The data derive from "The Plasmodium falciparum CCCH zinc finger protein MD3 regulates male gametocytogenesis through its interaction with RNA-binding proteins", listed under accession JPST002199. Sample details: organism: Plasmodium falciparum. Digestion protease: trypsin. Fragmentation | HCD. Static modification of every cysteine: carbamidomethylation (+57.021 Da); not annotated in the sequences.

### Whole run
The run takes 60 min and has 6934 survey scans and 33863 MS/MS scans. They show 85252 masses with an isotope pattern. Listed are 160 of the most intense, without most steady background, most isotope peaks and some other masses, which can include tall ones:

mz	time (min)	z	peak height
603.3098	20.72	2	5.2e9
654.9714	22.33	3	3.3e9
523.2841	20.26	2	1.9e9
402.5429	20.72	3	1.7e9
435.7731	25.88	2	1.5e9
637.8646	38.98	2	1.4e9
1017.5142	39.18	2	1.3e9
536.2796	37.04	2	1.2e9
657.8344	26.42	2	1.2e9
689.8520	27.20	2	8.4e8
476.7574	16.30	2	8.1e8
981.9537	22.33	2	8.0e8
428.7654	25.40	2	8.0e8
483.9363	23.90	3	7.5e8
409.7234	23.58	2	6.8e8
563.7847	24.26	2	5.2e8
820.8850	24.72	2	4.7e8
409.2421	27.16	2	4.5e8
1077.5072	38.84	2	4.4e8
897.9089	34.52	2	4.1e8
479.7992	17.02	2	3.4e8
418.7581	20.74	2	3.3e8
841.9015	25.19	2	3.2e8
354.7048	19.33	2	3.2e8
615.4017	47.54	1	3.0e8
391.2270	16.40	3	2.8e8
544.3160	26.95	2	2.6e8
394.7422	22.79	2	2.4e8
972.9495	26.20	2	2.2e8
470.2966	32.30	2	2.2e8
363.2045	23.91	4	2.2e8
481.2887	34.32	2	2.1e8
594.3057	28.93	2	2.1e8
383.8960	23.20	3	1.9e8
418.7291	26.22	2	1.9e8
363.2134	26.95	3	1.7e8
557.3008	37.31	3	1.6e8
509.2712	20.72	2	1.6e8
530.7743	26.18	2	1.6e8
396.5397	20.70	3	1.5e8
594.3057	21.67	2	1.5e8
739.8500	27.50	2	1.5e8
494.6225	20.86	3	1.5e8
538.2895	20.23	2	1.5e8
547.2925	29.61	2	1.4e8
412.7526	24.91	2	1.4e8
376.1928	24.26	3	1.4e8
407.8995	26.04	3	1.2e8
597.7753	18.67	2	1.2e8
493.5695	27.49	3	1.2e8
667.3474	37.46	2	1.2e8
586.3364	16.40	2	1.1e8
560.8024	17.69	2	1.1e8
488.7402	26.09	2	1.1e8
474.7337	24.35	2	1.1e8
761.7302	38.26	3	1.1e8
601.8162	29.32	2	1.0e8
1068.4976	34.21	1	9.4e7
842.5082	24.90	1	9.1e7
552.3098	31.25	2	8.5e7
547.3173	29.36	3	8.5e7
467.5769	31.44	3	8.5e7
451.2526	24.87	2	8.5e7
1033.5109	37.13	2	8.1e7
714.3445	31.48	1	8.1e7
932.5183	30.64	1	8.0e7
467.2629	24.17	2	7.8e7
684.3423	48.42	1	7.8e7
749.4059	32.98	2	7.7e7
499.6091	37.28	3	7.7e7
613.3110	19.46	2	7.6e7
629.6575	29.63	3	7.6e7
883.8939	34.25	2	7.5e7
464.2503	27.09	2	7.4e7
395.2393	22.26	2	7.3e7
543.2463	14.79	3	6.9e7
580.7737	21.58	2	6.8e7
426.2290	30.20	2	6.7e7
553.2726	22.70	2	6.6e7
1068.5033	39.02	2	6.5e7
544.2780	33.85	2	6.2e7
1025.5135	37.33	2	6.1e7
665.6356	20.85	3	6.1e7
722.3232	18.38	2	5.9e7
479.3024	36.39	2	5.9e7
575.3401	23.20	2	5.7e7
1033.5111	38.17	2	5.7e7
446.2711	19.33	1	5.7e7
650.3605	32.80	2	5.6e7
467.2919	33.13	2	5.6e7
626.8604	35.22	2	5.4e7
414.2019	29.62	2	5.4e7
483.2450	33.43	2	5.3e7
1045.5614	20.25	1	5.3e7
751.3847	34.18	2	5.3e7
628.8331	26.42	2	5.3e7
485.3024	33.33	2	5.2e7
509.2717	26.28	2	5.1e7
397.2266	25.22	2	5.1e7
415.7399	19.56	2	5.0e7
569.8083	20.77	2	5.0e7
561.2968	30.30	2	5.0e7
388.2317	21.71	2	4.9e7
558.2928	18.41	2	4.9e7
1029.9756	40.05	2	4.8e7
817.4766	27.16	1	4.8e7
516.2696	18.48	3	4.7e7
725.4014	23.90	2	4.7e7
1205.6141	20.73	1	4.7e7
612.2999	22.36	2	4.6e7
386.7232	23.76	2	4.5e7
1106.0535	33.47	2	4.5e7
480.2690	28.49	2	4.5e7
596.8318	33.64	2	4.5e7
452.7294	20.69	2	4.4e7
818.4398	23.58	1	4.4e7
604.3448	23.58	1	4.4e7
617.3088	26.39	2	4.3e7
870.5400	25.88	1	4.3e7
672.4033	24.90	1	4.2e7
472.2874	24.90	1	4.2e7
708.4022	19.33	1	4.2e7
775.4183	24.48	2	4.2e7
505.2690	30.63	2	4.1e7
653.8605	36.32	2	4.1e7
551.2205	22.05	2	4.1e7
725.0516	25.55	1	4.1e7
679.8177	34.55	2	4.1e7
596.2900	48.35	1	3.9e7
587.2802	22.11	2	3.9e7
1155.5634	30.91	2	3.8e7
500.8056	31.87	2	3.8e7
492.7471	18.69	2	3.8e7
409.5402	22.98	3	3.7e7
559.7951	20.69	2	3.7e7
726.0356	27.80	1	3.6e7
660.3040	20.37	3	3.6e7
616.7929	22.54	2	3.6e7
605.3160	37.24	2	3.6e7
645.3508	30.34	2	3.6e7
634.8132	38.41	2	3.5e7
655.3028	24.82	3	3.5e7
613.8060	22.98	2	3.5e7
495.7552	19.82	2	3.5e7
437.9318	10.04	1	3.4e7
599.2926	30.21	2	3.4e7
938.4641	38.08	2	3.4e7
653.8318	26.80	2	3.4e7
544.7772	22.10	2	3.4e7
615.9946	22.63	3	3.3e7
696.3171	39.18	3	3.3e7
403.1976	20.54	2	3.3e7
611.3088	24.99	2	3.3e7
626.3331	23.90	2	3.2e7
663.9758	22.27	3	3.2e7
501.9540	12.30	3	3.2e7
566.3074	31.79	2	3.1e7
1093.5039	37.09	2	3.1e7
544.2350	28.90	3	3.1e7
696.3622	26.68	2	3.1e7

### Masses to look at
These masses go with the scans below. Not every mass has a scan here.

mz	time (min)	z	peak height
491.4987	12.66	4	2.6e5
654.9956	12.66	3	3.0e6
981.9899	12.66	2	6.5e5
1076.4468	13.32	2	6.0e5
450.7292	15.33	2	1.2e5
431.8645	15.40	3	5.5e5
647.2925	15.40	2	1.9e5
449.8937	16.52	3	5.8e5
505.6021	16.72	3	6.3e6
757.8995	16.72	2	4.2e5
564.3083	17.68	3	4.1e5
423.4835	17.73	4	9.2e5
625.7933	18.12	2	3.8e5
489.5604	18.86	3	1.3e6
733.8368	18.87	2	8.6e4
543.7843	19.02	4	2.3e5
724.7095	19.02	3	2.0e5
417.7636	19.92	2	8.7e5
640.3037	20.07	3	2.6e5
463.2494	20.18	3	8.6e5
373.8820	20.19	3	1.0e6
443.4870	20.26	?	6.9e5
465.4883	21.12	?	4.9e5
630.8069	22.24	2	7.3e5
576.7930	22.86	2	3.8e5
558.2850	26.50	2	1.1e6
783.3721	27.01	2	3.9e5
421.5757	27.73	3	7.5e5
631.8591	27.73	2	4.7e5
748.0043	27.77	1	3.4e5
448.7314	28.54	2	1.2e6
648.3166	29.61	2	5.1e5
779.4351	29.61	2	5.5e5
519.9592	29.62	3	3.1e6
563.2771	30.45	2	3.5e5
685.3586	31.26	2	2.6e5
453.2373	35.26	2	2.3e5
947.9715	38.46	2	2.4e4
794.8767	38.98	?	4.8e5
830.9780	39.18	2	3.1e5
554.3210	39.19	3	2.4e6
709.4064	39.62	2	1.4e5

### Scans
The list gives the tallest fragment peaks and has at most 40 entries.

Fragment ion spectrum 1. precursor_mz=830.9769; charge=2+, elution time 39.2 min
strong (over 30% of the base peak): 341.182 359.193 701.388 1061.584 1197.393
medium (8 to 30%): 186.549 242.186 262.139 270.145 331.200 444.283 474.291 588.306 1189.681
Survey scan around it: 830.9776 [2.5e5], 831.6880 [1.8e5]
Rank 1: LSSALKPTFLELVDK - good, 90%
Peak assignments:
1061.584: y9
359.193: b4
341.182: b4-H2O
701.388: internal PTFLEL
262.139: y2
1189.681: y10
242.186: internal LK
474.291: y4
588.306: internal PTFLE
331.200: a4
270.145: b3-H2O

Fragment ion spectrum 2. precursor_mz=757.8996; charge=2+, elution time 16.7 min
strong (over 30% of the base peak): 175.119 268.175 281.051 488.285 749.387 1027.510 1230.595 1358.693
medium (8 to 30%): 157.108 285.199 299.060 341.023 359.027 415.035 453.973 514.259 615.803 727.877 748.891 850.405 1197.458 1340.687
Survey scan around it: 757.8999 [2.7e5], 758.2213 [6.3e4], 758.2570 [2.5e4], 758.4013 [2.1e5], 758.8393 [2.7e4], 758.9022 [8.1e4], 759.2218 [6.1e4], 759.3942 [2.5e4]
Rank 1: RKPSEINSDIAER - good, 90%
Peak assignments:
749.387: precursor-NH3++
1027.510: b9
488.285: y4
1230.595: y11
175.119: y1
268.175: b2-NH3
1358.693: y12
748.891: precursor-H2O++
1340.687: b12
514.259: b9++
157.108: y1-H2O
285.199: b2
615.803: y11++

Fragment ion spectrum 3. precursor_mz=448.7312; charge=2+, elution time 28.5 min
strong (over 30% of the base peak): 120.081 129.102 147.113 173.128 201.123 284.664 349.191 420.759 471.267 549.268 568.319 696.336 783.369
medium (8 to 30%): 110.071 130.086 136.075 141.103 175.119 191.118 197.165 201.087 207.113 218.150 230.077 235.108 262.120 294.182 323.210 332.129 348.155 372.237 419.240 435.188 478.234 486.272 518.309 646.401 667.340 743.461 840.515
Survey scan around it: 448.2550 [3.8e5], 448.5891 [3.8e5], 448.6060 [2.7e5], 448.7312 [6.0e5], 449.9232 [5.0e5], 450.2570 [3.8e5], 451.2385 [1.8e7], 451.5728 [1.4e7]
Rank 1: ISFAEMAK - firm, 99%
Peak assignments:
120.081: F immonium
129.102: y1-H2O
783.369: y7
201.123: b2
173.128: a2
696.336: y6
549.268: y5
147.113: y1
349.191: y3
218.150: y2
348.155: internal FAE
130.086: y1-NH3
201.087: internal AE
435.188: internal SFAE
207.113: internal SF-CO
235.108: internal SF
332.129: internal AEM
478.234: y4

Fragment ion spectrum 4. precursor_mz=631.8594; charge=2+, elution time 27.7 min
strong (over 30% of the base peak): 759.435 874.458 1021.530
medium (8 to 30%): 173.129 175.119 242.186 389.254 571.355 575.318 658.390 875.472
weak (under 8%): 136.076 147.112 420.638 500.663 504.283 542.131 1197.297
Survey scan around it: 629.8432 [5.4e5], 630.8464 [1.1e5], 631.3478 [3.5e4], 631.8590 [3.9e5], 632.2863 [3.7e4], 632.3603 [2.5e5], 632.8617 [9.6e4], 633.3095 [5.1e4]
Rank 1: LKFDTSPSIVR - firm, 99%
Peak assignments:
1021.530: y9
874.458: y8
759.435: y7
242.186: b2
571.355: y5
658.390: y6
575.318: y10++
175.119: y1
389.254: b3
504.283: b4

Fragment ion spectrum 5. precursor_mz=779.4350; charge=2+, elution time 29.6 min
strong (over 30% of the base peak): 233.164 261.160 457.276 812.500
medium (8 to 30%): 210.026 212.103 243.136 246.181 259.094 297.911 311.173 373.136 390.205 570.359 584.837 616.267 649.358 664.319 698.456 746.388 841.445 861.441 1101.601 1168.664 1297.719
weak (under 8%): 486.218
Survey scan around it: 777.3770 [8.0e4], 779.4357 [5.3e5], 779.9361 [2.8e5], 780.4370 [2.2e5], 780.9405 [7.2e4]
Rank 1: FLEENINKLPNVK - firm, 99%
Peak assignments:
457.276: y4
233.164: a2
261.160: b2
812.500: y7
1101.601: b9
246.181: y2
570.359: y5
212.103: internal PN
1297.719: y11
1168.664: y10
311.173: internal PNV
649.358: y11++
373.136: internal EEN
616.267: b5-NH3
390.205: b3
698.456: y6
584.837: y10++
259.094: internal EE
243.136: internal LE
486.218: internal LEEN

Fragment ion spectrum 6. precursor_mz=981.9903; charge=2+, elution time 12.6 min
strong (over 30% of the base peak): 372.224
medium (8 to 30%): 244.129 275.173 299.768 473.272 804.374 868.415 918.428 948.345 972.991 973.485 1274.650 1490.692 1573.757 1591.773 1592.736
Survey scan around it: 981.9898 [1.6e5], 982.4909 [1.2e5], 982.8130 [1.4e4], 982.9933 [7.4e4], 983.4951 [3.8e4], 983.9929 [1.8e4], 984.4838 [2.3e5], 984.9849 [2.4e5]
Rank 1: KVDSTSADNKSTNAATPGAK - good, 90%
Peak assignments:
372.224: y4
973.485: precursor-NH3++
1591.773: b16
972.991: precursor-H2O++
1573.757: b16-H2O
804.374: b8
473.272: y5
868.415: y18++
1490.692: b15
918.428: b9
275.173: y3
1274.650: y13
244.129: internal AAT

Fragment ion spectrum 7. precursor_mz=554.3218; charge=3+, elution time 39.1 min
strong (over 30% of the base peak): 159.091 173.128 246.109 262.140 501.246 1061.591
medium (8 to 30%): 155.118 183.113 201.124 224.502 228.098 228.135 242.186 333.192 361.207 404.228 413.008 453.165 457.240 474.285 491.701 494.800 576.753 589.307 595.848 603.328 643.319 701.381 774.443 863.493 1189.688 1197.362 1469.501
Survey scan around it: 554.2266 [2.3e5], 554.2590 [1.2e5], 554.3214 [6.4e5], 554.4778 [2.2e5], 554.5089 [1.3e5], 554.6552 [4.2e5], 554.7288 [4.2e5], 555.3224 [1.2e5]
The same neutral mass as scan 1, at another charge and at about the same time. Shared peaks include that scan's y2, y4, y9 and y10.
Rank 1: LSSALKPTFLELVDK - firm, 99%
Peak assignments:
1061.591: y9
173.128: a2
262.140: y2
246.109: internal SSA
228.098: internal SSA-H2O
1189.688: y10
361.207: y3
183.113: b2-H2O
774.443: y14++
201.124: b2
603.328: y5
863.493: y7
474.285: y4

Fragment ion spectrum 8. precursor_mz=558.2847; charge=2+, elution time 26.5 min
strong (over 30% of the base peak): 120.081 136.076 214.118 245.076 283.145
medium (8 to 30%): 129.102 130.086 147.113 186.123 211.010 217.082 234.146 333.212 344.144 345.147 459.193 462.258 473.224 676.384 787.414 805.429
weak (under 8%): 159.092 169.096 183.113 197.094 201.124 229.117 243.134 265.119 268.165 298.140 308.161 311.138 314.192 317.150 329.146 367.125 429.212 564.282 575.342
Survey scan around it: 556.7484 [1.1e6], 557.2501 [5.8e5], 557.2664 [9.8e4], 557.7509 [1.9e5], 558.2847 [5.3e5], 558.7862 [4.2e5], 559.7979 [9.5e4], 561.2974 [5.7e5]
Rank 1: FYETIEVSK - firm, 99%
Peak assignments:
120.081: F immonium
136.076: Y immonium
283.145: a2
129.102: y1-H2O
805.429: y7
234.146: y2
676.384: y6
147.113: y1
787.414: y7-H2O
462.258: y4
333.212: y3
473.224: internal ETIE
130.086: y1-NH3
201.124: internal EV-CO
229.117: internal EV
311.138: b2
243.134: internal IE
575.342: y5

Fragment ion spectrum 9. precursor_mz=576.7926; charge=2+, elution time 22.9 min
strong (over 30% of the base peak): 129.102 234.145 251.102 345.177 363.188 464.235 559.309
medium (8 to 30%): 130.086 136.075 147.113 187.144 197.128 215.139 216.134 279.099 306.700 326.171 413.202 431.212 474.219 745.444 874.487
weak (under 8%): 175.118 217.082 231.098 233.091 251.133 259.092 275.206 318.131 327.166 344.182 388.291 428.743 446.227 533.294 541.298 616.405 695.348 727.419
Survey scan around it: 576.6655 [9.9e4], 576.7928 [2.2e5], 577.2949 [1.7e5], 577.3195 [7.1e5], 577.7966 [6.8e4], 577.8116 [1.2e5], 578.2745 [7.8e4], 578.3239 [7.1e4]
Rank 1: DYEELDLKK - firm, 99%
Peak assignments:
251.102: a2
129.102: y1-H2O
147.113: y1
136.075: Y immonium
874.487: y7
745.444: y6
130.086: y1-NH3
279.099: b2
388.291: y3
428.743: y7-H2O++
616.405: y5
275.206: y2

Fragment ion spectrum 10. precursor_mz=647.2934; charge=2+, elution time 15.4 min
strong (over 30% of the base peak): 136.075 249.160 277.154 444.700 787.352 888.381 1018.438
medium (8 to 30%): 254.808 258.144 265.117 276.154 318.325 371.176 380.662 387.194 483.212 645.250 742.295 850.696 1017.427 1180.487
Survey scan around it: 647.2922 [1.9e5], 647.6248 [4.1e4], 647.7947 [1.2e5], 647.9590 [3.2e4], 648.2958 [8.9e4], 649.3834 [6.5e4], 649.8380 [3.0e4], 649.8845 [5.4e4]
Rank 1: IYETHNMEEK - firm, 99%
Peak assignments:
249.160: a2
136.075: Y immonium
787.352: y6
277.154: b2
888.381: y7
1018.438: b8
444.700: y7++
276.154: y2
1180.487: y9
258.144: y2-H2O
1017.427: y8
387.194: y3-H2O

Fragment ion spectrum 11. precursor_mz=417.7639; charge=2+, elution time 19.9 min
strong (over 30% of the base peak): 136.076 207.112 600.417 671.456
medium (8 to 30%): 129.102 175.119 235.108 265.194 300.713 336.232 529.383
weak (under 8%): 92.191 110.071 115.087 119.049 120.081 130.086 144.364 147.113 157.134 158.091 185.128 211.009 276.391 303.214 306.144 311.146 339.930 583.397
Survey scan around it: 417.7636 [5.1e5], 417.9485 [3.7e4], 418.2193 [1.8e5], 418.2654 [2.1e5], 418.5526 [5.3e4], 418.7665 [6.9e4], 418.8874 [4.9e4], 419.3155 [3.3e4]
Rank 1: YAALLKR - firm, 99%
Peak assignments:
136.076: Y immonium
600.417: y5
207.112: a2
671.456: y6
175.119: y1
235.108: b2
529.383: y4
300.713: y5++
336.232: y6++
265.194: y4++
306.144: b3
303.214: y2
157.134: internal AL-CO
185.128: internal AL
158.091: y1-NH3
583.397: y5-NH3

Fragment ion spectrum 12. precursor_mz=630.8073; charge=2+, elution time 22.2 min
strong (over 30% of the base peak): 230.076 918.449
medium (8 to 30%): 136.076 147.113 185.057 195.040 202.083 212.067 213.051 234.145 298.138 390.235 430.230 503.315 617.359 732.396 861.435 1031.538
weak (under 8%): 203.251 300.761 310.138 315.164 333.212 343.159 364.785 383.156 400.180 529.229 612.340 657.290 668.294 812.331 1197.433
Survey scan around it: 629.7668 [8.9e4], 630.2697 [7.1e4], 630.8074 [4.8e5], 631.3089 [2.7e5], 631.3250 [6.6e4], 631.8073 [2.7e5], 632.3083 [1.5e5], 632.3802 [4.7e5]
Rank 1: DNIGEDNLGVSK - firm, 99%
Peak assignments:
230.076: b2
918.449: y9
234.145: y2
390.235: y4
212.067: b2-H2O
202.083: a2
147.113: y1
732.396: y7
213.051: b2-NH3
617.359: y6
861.435: y8
1031.538: y10
503.315: y5
383.156: b4-NH3
343.159: b3
529.229: b5
400.180: b4
333.212: y3
315.164: a3

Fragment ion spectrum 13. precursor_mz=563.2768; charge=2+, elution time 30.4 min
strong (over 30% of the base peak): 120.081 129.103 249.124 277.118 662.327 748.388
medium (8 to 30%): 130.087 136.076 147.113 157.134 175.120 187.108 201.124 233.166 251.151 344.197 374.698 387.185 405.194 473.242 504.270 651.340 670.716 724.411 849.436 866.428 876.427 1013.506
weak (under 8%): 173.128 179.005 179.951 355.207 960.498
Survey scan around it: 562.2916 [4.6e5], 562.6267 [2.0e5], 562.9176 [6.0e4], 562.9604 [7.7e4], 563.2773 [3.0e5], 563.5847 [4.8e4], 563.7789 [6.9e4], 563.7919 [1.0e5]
Rank 1: FETPFVEEK - firm, 99%
Peak assignments:
120.081: F immonium
249.124: a2
277.118: b2
129.103: y1-H2O
748.388: y6
849.436: y7
147.113: y1
374.698: y6++
405.194: y3
130.087: y1-NH3
651.340: y5
473.242: internal PFVE
504.270: y4
344.197: internal PFV
387.185: y3-H2O

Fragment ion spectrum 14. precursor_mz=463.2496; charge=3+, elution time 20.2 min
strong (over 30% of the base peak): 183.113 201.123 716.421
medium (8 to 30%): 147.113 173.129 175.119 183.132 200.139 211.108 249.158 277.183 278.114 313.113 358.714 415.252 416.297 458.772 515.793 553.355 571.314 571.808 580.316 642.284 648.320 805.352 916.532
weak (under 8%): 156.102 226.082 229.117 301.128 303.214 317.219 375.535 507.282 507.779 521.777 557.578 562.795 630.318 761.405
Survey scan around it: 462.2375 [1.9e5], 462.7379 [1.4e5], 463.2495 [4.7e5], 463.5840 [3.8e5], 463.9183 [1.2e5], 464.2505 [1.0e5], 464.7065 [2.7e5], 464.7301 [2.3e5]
Rank 1: EVENSIYHLKR - firm, 99%
Peak assignments:
716.421: y5
201.123: a2
358.714: y5++
553.355: y4
175.119: y1
571.314: y9-H2O++
416.297: y3
571.808: y9-NH3++
277.183: y4++
458.772: y7++
211.108: b2-H2O
200.139: y3-NH3++
580.316: y9++
916.532: y7
515.793: y8++
415.252: y6++
507.779: y8-NH3++ isotope
303.214: y2
301.128: internal YH
507.282: y8-NH3++
229.117: b2

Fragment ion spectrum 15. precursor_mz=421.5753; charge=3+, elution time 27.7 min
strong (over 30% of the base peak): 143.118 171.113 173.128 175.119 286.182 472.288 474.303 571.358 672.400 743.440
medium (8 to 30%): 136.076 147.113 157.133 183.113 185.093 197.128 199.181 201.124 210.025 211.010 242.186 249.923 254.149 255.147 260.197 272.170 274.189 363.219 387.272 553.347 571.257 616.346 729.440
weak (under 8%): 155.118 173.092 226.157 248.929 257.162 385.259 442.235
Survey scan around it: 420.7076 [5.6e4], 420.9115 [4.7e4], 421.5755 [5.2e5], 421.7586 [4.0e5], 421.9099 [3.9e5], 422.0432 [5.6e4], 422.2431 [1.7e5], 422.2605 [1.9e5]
Same neutral mass as scan 4, at another charge and at about the same time. The peaks in common include that scan's b2, y1 and y5.
Rank 1: LKFDTSPSIVR - firm, 99%
Peak assignments:
571.358: y5
474.303: y4
286.182: y5++
175.119: y1
553.347: y5-H2O
387.272: y3
242.186: b2
274.189: y2
257.162: y2-NH3

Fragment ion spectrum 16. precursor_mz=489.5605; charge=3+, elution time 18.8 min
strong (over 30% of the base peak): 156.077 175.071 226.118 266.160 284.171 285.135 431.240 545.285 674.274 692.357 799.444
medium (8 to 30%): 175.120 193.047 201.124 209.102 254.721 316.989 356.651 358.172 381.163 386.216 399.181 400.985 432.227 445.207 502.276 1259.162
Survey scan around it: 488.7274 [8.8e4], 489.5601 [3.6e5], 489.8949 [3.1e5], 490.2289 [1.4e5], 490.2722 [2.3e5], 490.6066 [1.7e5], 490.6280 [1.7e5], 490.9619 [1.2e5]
Rank 1: DSNKDNTFNFHK - firm, 99%
Peak assignments:
175.071: a2
284.171: y2
545.285: y4
692.357: y5
431.240: y3
285.135: internal FH
674.274: b6
266.160: y2-H2O
358.172: internal NKD
399.181: internal NFH
445.207: b4

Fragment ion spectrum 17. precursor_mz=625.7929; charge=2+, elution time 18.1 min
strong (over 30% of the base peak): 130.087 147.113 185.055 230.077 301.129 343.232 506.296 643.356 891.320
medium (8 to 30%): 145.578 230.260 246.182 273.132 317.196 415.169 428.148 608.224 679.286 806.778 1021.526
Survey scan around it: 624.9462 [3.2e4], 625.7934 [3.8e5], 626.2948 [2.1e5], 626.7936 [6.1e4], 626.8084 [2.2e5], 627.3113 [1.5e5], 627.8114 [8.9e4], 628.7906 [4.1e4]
Rank 1: DNTNYHYPVK - firm, 99%
Peak assignments:
343.232: y3
147.113: y1
130.087: y1-NH3
230.077: b2
506.296: y4
301.129: internal YH
643.356: y5
891.320: b7-NH3
1021.526: y8
415.169: internal NYH
246.182: y2
428.148: b4-NH3
608.224: b5
273.132: internal YH-CO

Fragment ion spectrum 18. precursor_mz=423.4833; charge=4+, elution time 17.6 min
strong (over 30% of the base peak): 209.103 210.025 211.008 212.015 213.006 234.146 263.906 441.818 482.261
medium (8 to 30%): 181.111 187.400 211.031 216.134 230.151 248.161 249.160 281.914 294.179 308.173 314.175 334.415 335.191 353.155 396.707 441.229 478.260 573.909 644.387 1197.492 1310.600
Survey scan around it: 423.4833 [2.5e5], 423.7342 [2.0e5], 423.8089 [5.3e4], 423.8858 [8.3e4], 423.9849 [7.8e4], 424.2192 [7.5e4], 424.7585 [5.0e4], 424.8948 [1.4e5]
Rank 1: HAVSEGTKAVTKFTSK - good, 90%
Peak assignments:
482.261: y4
234.146: y2
209.103: b2
335.191: y3
216.134: y2-H2O
396.707: b8-H2O++
308.173: b3
181.111: a2
441.229: b9++

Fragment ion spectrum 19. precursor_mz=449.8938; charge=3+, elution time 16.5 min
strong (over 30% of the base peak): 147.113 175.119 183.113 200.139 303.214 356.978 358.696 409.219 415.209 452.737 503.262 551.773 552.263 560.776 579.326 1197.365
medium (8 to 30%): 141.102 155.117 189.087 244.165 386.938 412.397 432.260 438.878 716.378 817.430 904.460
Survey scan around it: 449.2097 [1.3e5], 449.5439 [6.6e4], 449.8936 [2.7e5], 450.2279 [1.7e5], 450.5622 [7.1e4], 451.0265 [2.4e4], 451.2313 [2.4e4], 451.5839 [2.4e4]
Rank 1: NLDTSTHFEKR - firm, 99%
Peak assignments:
200.139: a2
579.326: y4
175.119: y1
503.262: y8++
560.776: y9++
303.214: y2
452.737: y7++
358.696: y5++
409.219: y6++
551.773: y9-H2O++
552.263: y9-NH3++
432.260: y3
189.087: internal TS
716.378: y5
904.460: y7
817.430: y6

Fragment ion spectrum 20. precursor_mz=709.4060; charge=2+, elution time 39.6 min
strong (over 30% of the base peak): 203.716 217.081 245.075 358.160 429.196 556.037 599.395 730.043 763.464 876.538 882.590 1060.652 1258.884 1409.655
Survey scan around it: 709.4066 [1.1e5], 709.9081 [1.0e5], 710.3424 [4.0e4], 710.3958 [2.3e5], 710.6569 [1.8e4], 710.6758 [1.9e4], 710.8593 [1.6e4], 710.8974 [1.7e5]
Rank 1: DEIAILFNNLKK - good, 90%
Peak assignments:
358.160: b3
245.075: b2
876.538: y7
1060.652: y9
429.196: b4
217.081: a2

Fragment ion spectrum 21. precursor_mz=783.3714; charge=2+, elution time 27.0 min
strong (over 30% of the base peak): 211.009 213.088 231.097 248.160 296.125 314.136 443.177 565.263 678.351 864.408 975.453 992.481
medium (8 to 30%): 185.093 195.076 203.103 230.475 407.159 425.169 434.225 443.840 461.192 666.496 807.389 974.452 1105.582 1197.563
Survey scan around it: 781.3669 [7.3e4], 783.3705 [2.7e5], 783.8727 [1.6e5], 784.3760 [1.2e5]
Rank 1: ETTEIQGEIMGETK - firm, 99%
Peak assignments:
864.408: y8
231.097: b2
992.481: y9
248.160: y2
213.088: b2-H2O
565.263: y5
314.136: b3-H2O
443.177: b4-H2O
678.351: y6
975.453: y9-NH3
203.103: a2
434.225: y4
461.192: b4
974.452: y9-H2O
807.389: y7

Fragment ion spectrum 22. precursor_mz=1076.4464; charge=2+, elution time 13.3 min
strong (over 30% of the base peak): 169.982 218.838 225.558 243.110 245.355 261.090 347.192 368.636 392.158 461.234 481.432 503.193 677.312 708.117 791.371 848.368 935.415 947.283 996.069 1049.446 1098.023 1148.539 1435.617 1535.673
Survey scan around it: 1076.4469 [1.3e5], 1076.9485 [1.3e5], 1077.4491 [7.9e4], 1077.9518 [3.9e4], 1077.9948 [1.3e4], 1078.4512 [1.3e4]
Rank 1: MENQNTGNDVNSGNSENAEK - firm, 99%
Peak assignments:
935.415: y9
1049.446: y10
848.368: y8
461.234: y4
243.110: internal NQ
261.090: b2
677.312: y6
1148.539: y11
1535.673: y15
347.192: y3
503.193: b4

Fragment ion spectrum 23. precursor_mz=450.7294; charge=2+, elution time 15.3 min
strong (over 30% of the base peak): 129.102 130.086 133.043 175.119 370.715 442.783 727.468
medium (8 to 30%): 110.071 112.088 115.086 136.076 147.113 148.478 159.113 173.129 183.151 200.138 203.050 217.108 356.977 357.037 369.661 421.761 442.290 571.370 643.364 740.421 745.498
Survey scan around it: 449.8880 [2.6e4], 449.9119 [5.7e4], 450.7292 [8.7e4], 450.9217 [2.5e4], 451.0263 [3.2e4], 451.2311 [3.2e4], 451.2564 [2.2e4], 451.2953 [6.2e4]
Rank 1: unknown

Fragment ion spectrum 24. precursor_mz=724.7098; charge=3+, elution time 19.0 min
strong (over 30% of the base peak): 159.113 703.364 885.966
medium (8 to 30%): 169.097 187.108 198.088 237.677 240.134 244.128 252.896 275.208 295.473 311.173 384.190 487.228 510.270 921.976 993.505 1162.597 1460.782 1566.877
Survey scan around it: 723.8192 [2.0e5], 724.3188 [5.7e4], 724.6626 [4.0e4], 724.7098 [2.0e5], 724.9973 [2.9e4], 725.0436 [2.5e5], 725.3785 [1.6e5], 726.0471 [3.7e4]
Rank 1: SVGSAPAAAAQVTTEKPSEDKK - good, 90%
Peak assignments:
159.113: a2
885.966: y17++
703.364: y6
993.505: y20++
275.208: y2
240.134: internal APA
187.108: b2
1162.597: y10
169.097: b2-H2O
244.128: b3
384.190: b5-H2O
311.173: internal APAA
510.270: internal PAAAAQ

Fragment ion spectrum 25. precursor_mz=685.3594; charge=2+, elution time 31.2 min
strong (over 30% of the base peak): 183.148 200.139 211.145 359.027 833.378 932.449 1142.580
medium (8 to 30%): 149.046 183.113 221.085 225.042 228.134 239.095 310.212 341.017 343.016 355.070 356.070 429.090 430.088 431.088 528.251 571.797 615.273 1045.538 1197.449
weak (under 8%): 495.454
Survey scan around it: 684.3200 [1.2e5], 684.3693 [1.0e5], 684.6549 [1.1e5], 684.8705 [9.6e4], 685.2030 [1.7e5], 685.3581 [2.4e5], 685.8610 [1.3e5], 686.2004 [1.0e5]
Rank 1: NIPLVFASHEDK - firm, 99%
Peak assignments:
200.139: a2
1142.580: y10
211.145: internal IP
833.378: y7
932.449: y8
183.148: internal IP-CO
571.797: y10++
310.212: internal PLV
615.273: y5
228.134: b2
1045.538: y9

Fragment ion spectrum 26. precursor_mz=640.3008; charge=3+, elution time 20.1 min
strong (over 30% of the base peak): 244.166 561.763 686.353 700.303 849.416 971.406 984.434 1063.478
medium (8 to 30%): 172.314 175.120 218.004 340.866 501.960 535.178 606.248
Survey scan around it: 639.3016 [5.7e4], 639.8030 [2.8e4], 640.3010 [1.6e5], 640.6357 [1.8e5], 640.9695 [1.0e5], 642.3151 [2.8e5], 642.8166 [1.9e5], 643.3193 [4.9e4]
Rank 1: KNDNNNVDGVYNDNVPK - good, 90%
Peak assignments:
244.166: y2
849.416: y7
700.303: b6
971.406: b9
686.353: y6

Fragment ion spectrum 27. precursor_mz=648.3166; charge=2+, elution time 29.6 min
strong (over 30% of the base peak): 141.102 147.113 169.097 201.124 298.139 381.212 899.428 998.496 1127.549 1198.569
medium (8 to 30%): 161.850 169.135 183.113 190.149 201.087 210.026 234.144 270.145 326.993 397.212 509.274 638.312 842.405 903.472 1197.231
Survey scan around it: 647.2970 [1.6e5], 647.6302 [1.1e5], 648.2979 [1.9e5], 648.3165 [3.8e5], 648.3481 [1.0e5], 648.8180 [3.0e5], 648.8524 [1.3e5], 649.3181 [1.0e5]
Rank 1: PAEVGGFEGAFSK - firm, 99%
Peak assignments:
141.102: a2
298.139: b3
899.428: y9
169.097: b2
1127.549: y11
998.496: y10
147.113: y1
1198.569: y12
381.212: y3
234.144: y2
509.274: y5
638.312: y6
201.087: internal AE
397.212: b4
270.145: a3
842.405: y8

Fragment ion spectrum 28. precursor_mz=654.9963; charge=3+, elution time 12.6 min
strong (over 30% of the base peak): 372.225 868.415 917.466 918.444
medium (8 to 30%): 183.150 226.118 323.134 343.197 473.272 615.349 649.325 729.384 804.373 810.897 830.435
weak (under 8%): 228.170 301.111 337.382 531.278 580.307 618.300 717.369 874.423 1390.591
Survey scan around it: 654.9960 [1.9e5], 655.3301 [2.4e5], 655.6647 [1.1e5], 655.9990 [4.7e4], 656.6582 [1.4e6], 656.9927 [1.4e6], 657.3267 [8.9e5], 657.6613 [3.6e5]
Same neutral mass as scan 6, at another charge and at about the same time. The peaks in common include scan 6's b8, y4, y5 and y18++.
Rank 1: KVDSTSADNKSTNAATPGAK - firm, 99%
Peak assignments:
372.225: y4
917.466: y10
868.415: y18++
226.118: internal PGA
830.435: y9
343.197: b3
473.272: y5
804.373: b8
729.384: y8
615.349: y7
810.897: y17++
649.325: precursor-NH3+++
228.170: b2
580.307: y12++
531.278: b5

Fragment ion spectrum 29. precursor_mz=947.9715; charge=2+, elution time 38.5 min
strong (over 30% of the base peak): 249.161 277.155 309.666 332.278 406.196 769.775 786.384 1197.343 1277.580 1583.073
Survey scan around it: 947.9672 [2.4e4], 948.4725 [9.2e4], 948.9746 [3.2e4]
Rank 1: YIEIVTENFPNWQNK - good, 90%
Peak assignments:
249.161: a2
406.196: b3
786.384: y6
277.155: b2
1277.580: y10

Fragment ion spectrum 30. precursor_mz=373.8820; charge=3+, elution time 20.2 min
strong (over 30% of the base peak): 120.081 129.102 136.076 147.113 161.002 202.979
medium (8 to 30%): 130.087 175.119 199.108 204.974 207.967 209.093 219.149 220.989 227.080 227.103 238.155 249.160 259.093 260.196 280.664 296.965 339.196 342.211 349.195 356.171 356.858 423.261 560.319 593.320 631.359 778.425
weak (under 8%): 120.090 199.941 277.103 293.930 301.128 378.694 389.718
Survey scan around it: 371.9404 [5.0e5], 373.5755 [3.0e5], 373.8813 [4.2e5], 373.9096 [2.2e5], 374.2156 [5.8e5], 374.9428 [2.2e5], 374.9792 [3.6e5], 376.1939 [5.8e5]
Rank 1: NKVFAHYLK - firm, 99%
Peak assignments:
129.102: y1-H2O
136.076: Y immonium
120.081: F immonium
147.113: y1
560.319: b5
130.087: y1-NH3
778.425: y6
631.359: y5
260.196: y2
423.261: y3
280.664: b5++
356.171: internal FAH
342.211: b3
349.195: b6++
389.718: y6++

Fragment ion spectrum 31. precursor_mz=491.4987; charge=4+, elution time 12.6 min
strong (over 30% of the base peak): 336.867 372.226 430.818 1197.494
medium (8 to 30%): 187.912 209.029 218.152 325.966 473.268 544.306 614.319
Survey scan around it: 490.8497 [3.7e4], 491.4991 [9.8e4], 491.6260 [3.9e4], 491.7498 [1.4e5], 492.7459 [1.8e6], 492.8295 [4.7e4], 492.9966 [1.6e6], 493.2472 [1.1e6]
Rank 1: KVDSTSADNKSTNAATPGAK - tentative, 60%
Peak assignments:
372.226: y4
473.268: y5
544.306: y6
218.152: y2

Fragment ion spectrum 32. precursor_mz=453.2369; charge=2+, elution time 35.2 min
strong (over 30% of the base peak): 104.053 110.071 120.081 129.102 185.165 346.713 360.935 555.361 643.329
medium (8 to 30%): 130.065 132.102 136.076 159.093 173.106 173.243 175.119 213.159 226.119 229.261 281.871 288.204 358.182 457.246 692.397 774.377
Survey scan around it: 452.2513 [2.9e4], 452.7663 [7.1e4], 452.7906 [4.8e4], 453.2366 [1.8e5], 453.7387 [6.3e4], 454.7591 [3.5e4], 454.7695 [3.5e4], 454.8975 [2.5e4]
Rank 1: SNRVWML - good, 90%
Peak assignments:
104.053: M immonium
643.329: b5
159.093: W immonium
132.102: y1
457.246: b4
774.377: b6
358.182: b3

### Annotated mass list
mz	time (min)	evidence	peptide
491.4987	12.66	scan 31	KVDSTSADNKSTNAATPGAK (uncertain)
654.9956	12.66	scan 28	KVDSTSADNKSTNAATPGAK
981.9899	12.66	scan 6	KVDSTSADNKSTNAATPGAK
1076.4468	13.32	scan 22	MENQNTGNDVNSGNSENAEK
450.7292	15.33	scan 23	unlabelled
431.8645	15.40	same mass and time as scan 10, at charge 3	IYETHNMEEK
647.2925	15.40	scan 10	IYETHNMEEK
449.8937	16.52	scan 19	NLDTSTHFEKR
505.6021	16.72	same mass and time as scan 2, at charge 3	RKPSEINSDIAER
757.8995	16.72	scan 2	RKPSEINSDIAER
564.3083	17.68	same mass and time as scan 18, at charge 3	HAVSEGTKAVTKFTSK
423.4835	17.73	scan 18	HAVSEGTKAVTKFTSK
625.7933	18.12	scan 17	DNTNYHYPVK
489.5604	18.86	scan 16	DSNKDNTFNFHK
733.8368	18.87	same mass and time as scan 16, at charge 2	DSNKDNTFNFHK
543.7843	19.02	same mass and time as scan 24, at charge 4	SVGSAPAAAAQVTTEKPSEDKK
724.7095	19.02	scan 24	SVGSAPAAAAQVTTEKPSEDKK
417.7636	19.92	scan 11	YAALLKR
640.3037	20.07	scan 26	KNDNNNVDGVYNDNVPK
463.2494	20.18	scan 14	EVENSIYHLKR
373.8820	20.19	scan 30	NKVFAHYLK
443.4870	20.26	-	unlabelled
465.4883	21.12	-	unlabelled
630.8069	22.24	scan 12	DNIGEDNLGVSK
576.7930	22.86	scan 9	DYEELDLKK
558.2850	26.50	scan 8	FYETIEVSK
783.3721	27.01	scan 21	ETTEIQGEIMGETK
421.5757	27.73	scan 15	LKFDTSPSIVR
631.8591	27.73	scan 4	LKFDTSPSIVR
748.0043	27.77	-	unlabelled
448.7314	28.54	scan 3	ISFAEMAK
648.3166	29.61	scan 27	PAEVGGFEGAFSK
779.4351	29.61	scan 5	FLEENINKLPNVK
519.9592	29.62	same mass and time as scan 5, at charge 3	FLEENINKLPNVK
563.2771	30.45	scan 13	FETPFVEEK
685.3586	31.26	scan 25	NIPLVFASHEDK
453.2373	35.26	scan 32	SNRVWML
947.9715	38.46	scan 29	YIEIVTENFPNWQNK
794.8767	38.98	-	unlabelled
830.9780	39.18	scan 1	LSSALKPTFLELVDK
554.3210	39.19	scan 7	LSSALKPTFLELVDK
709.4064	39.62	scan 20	DEIAILFNNLKK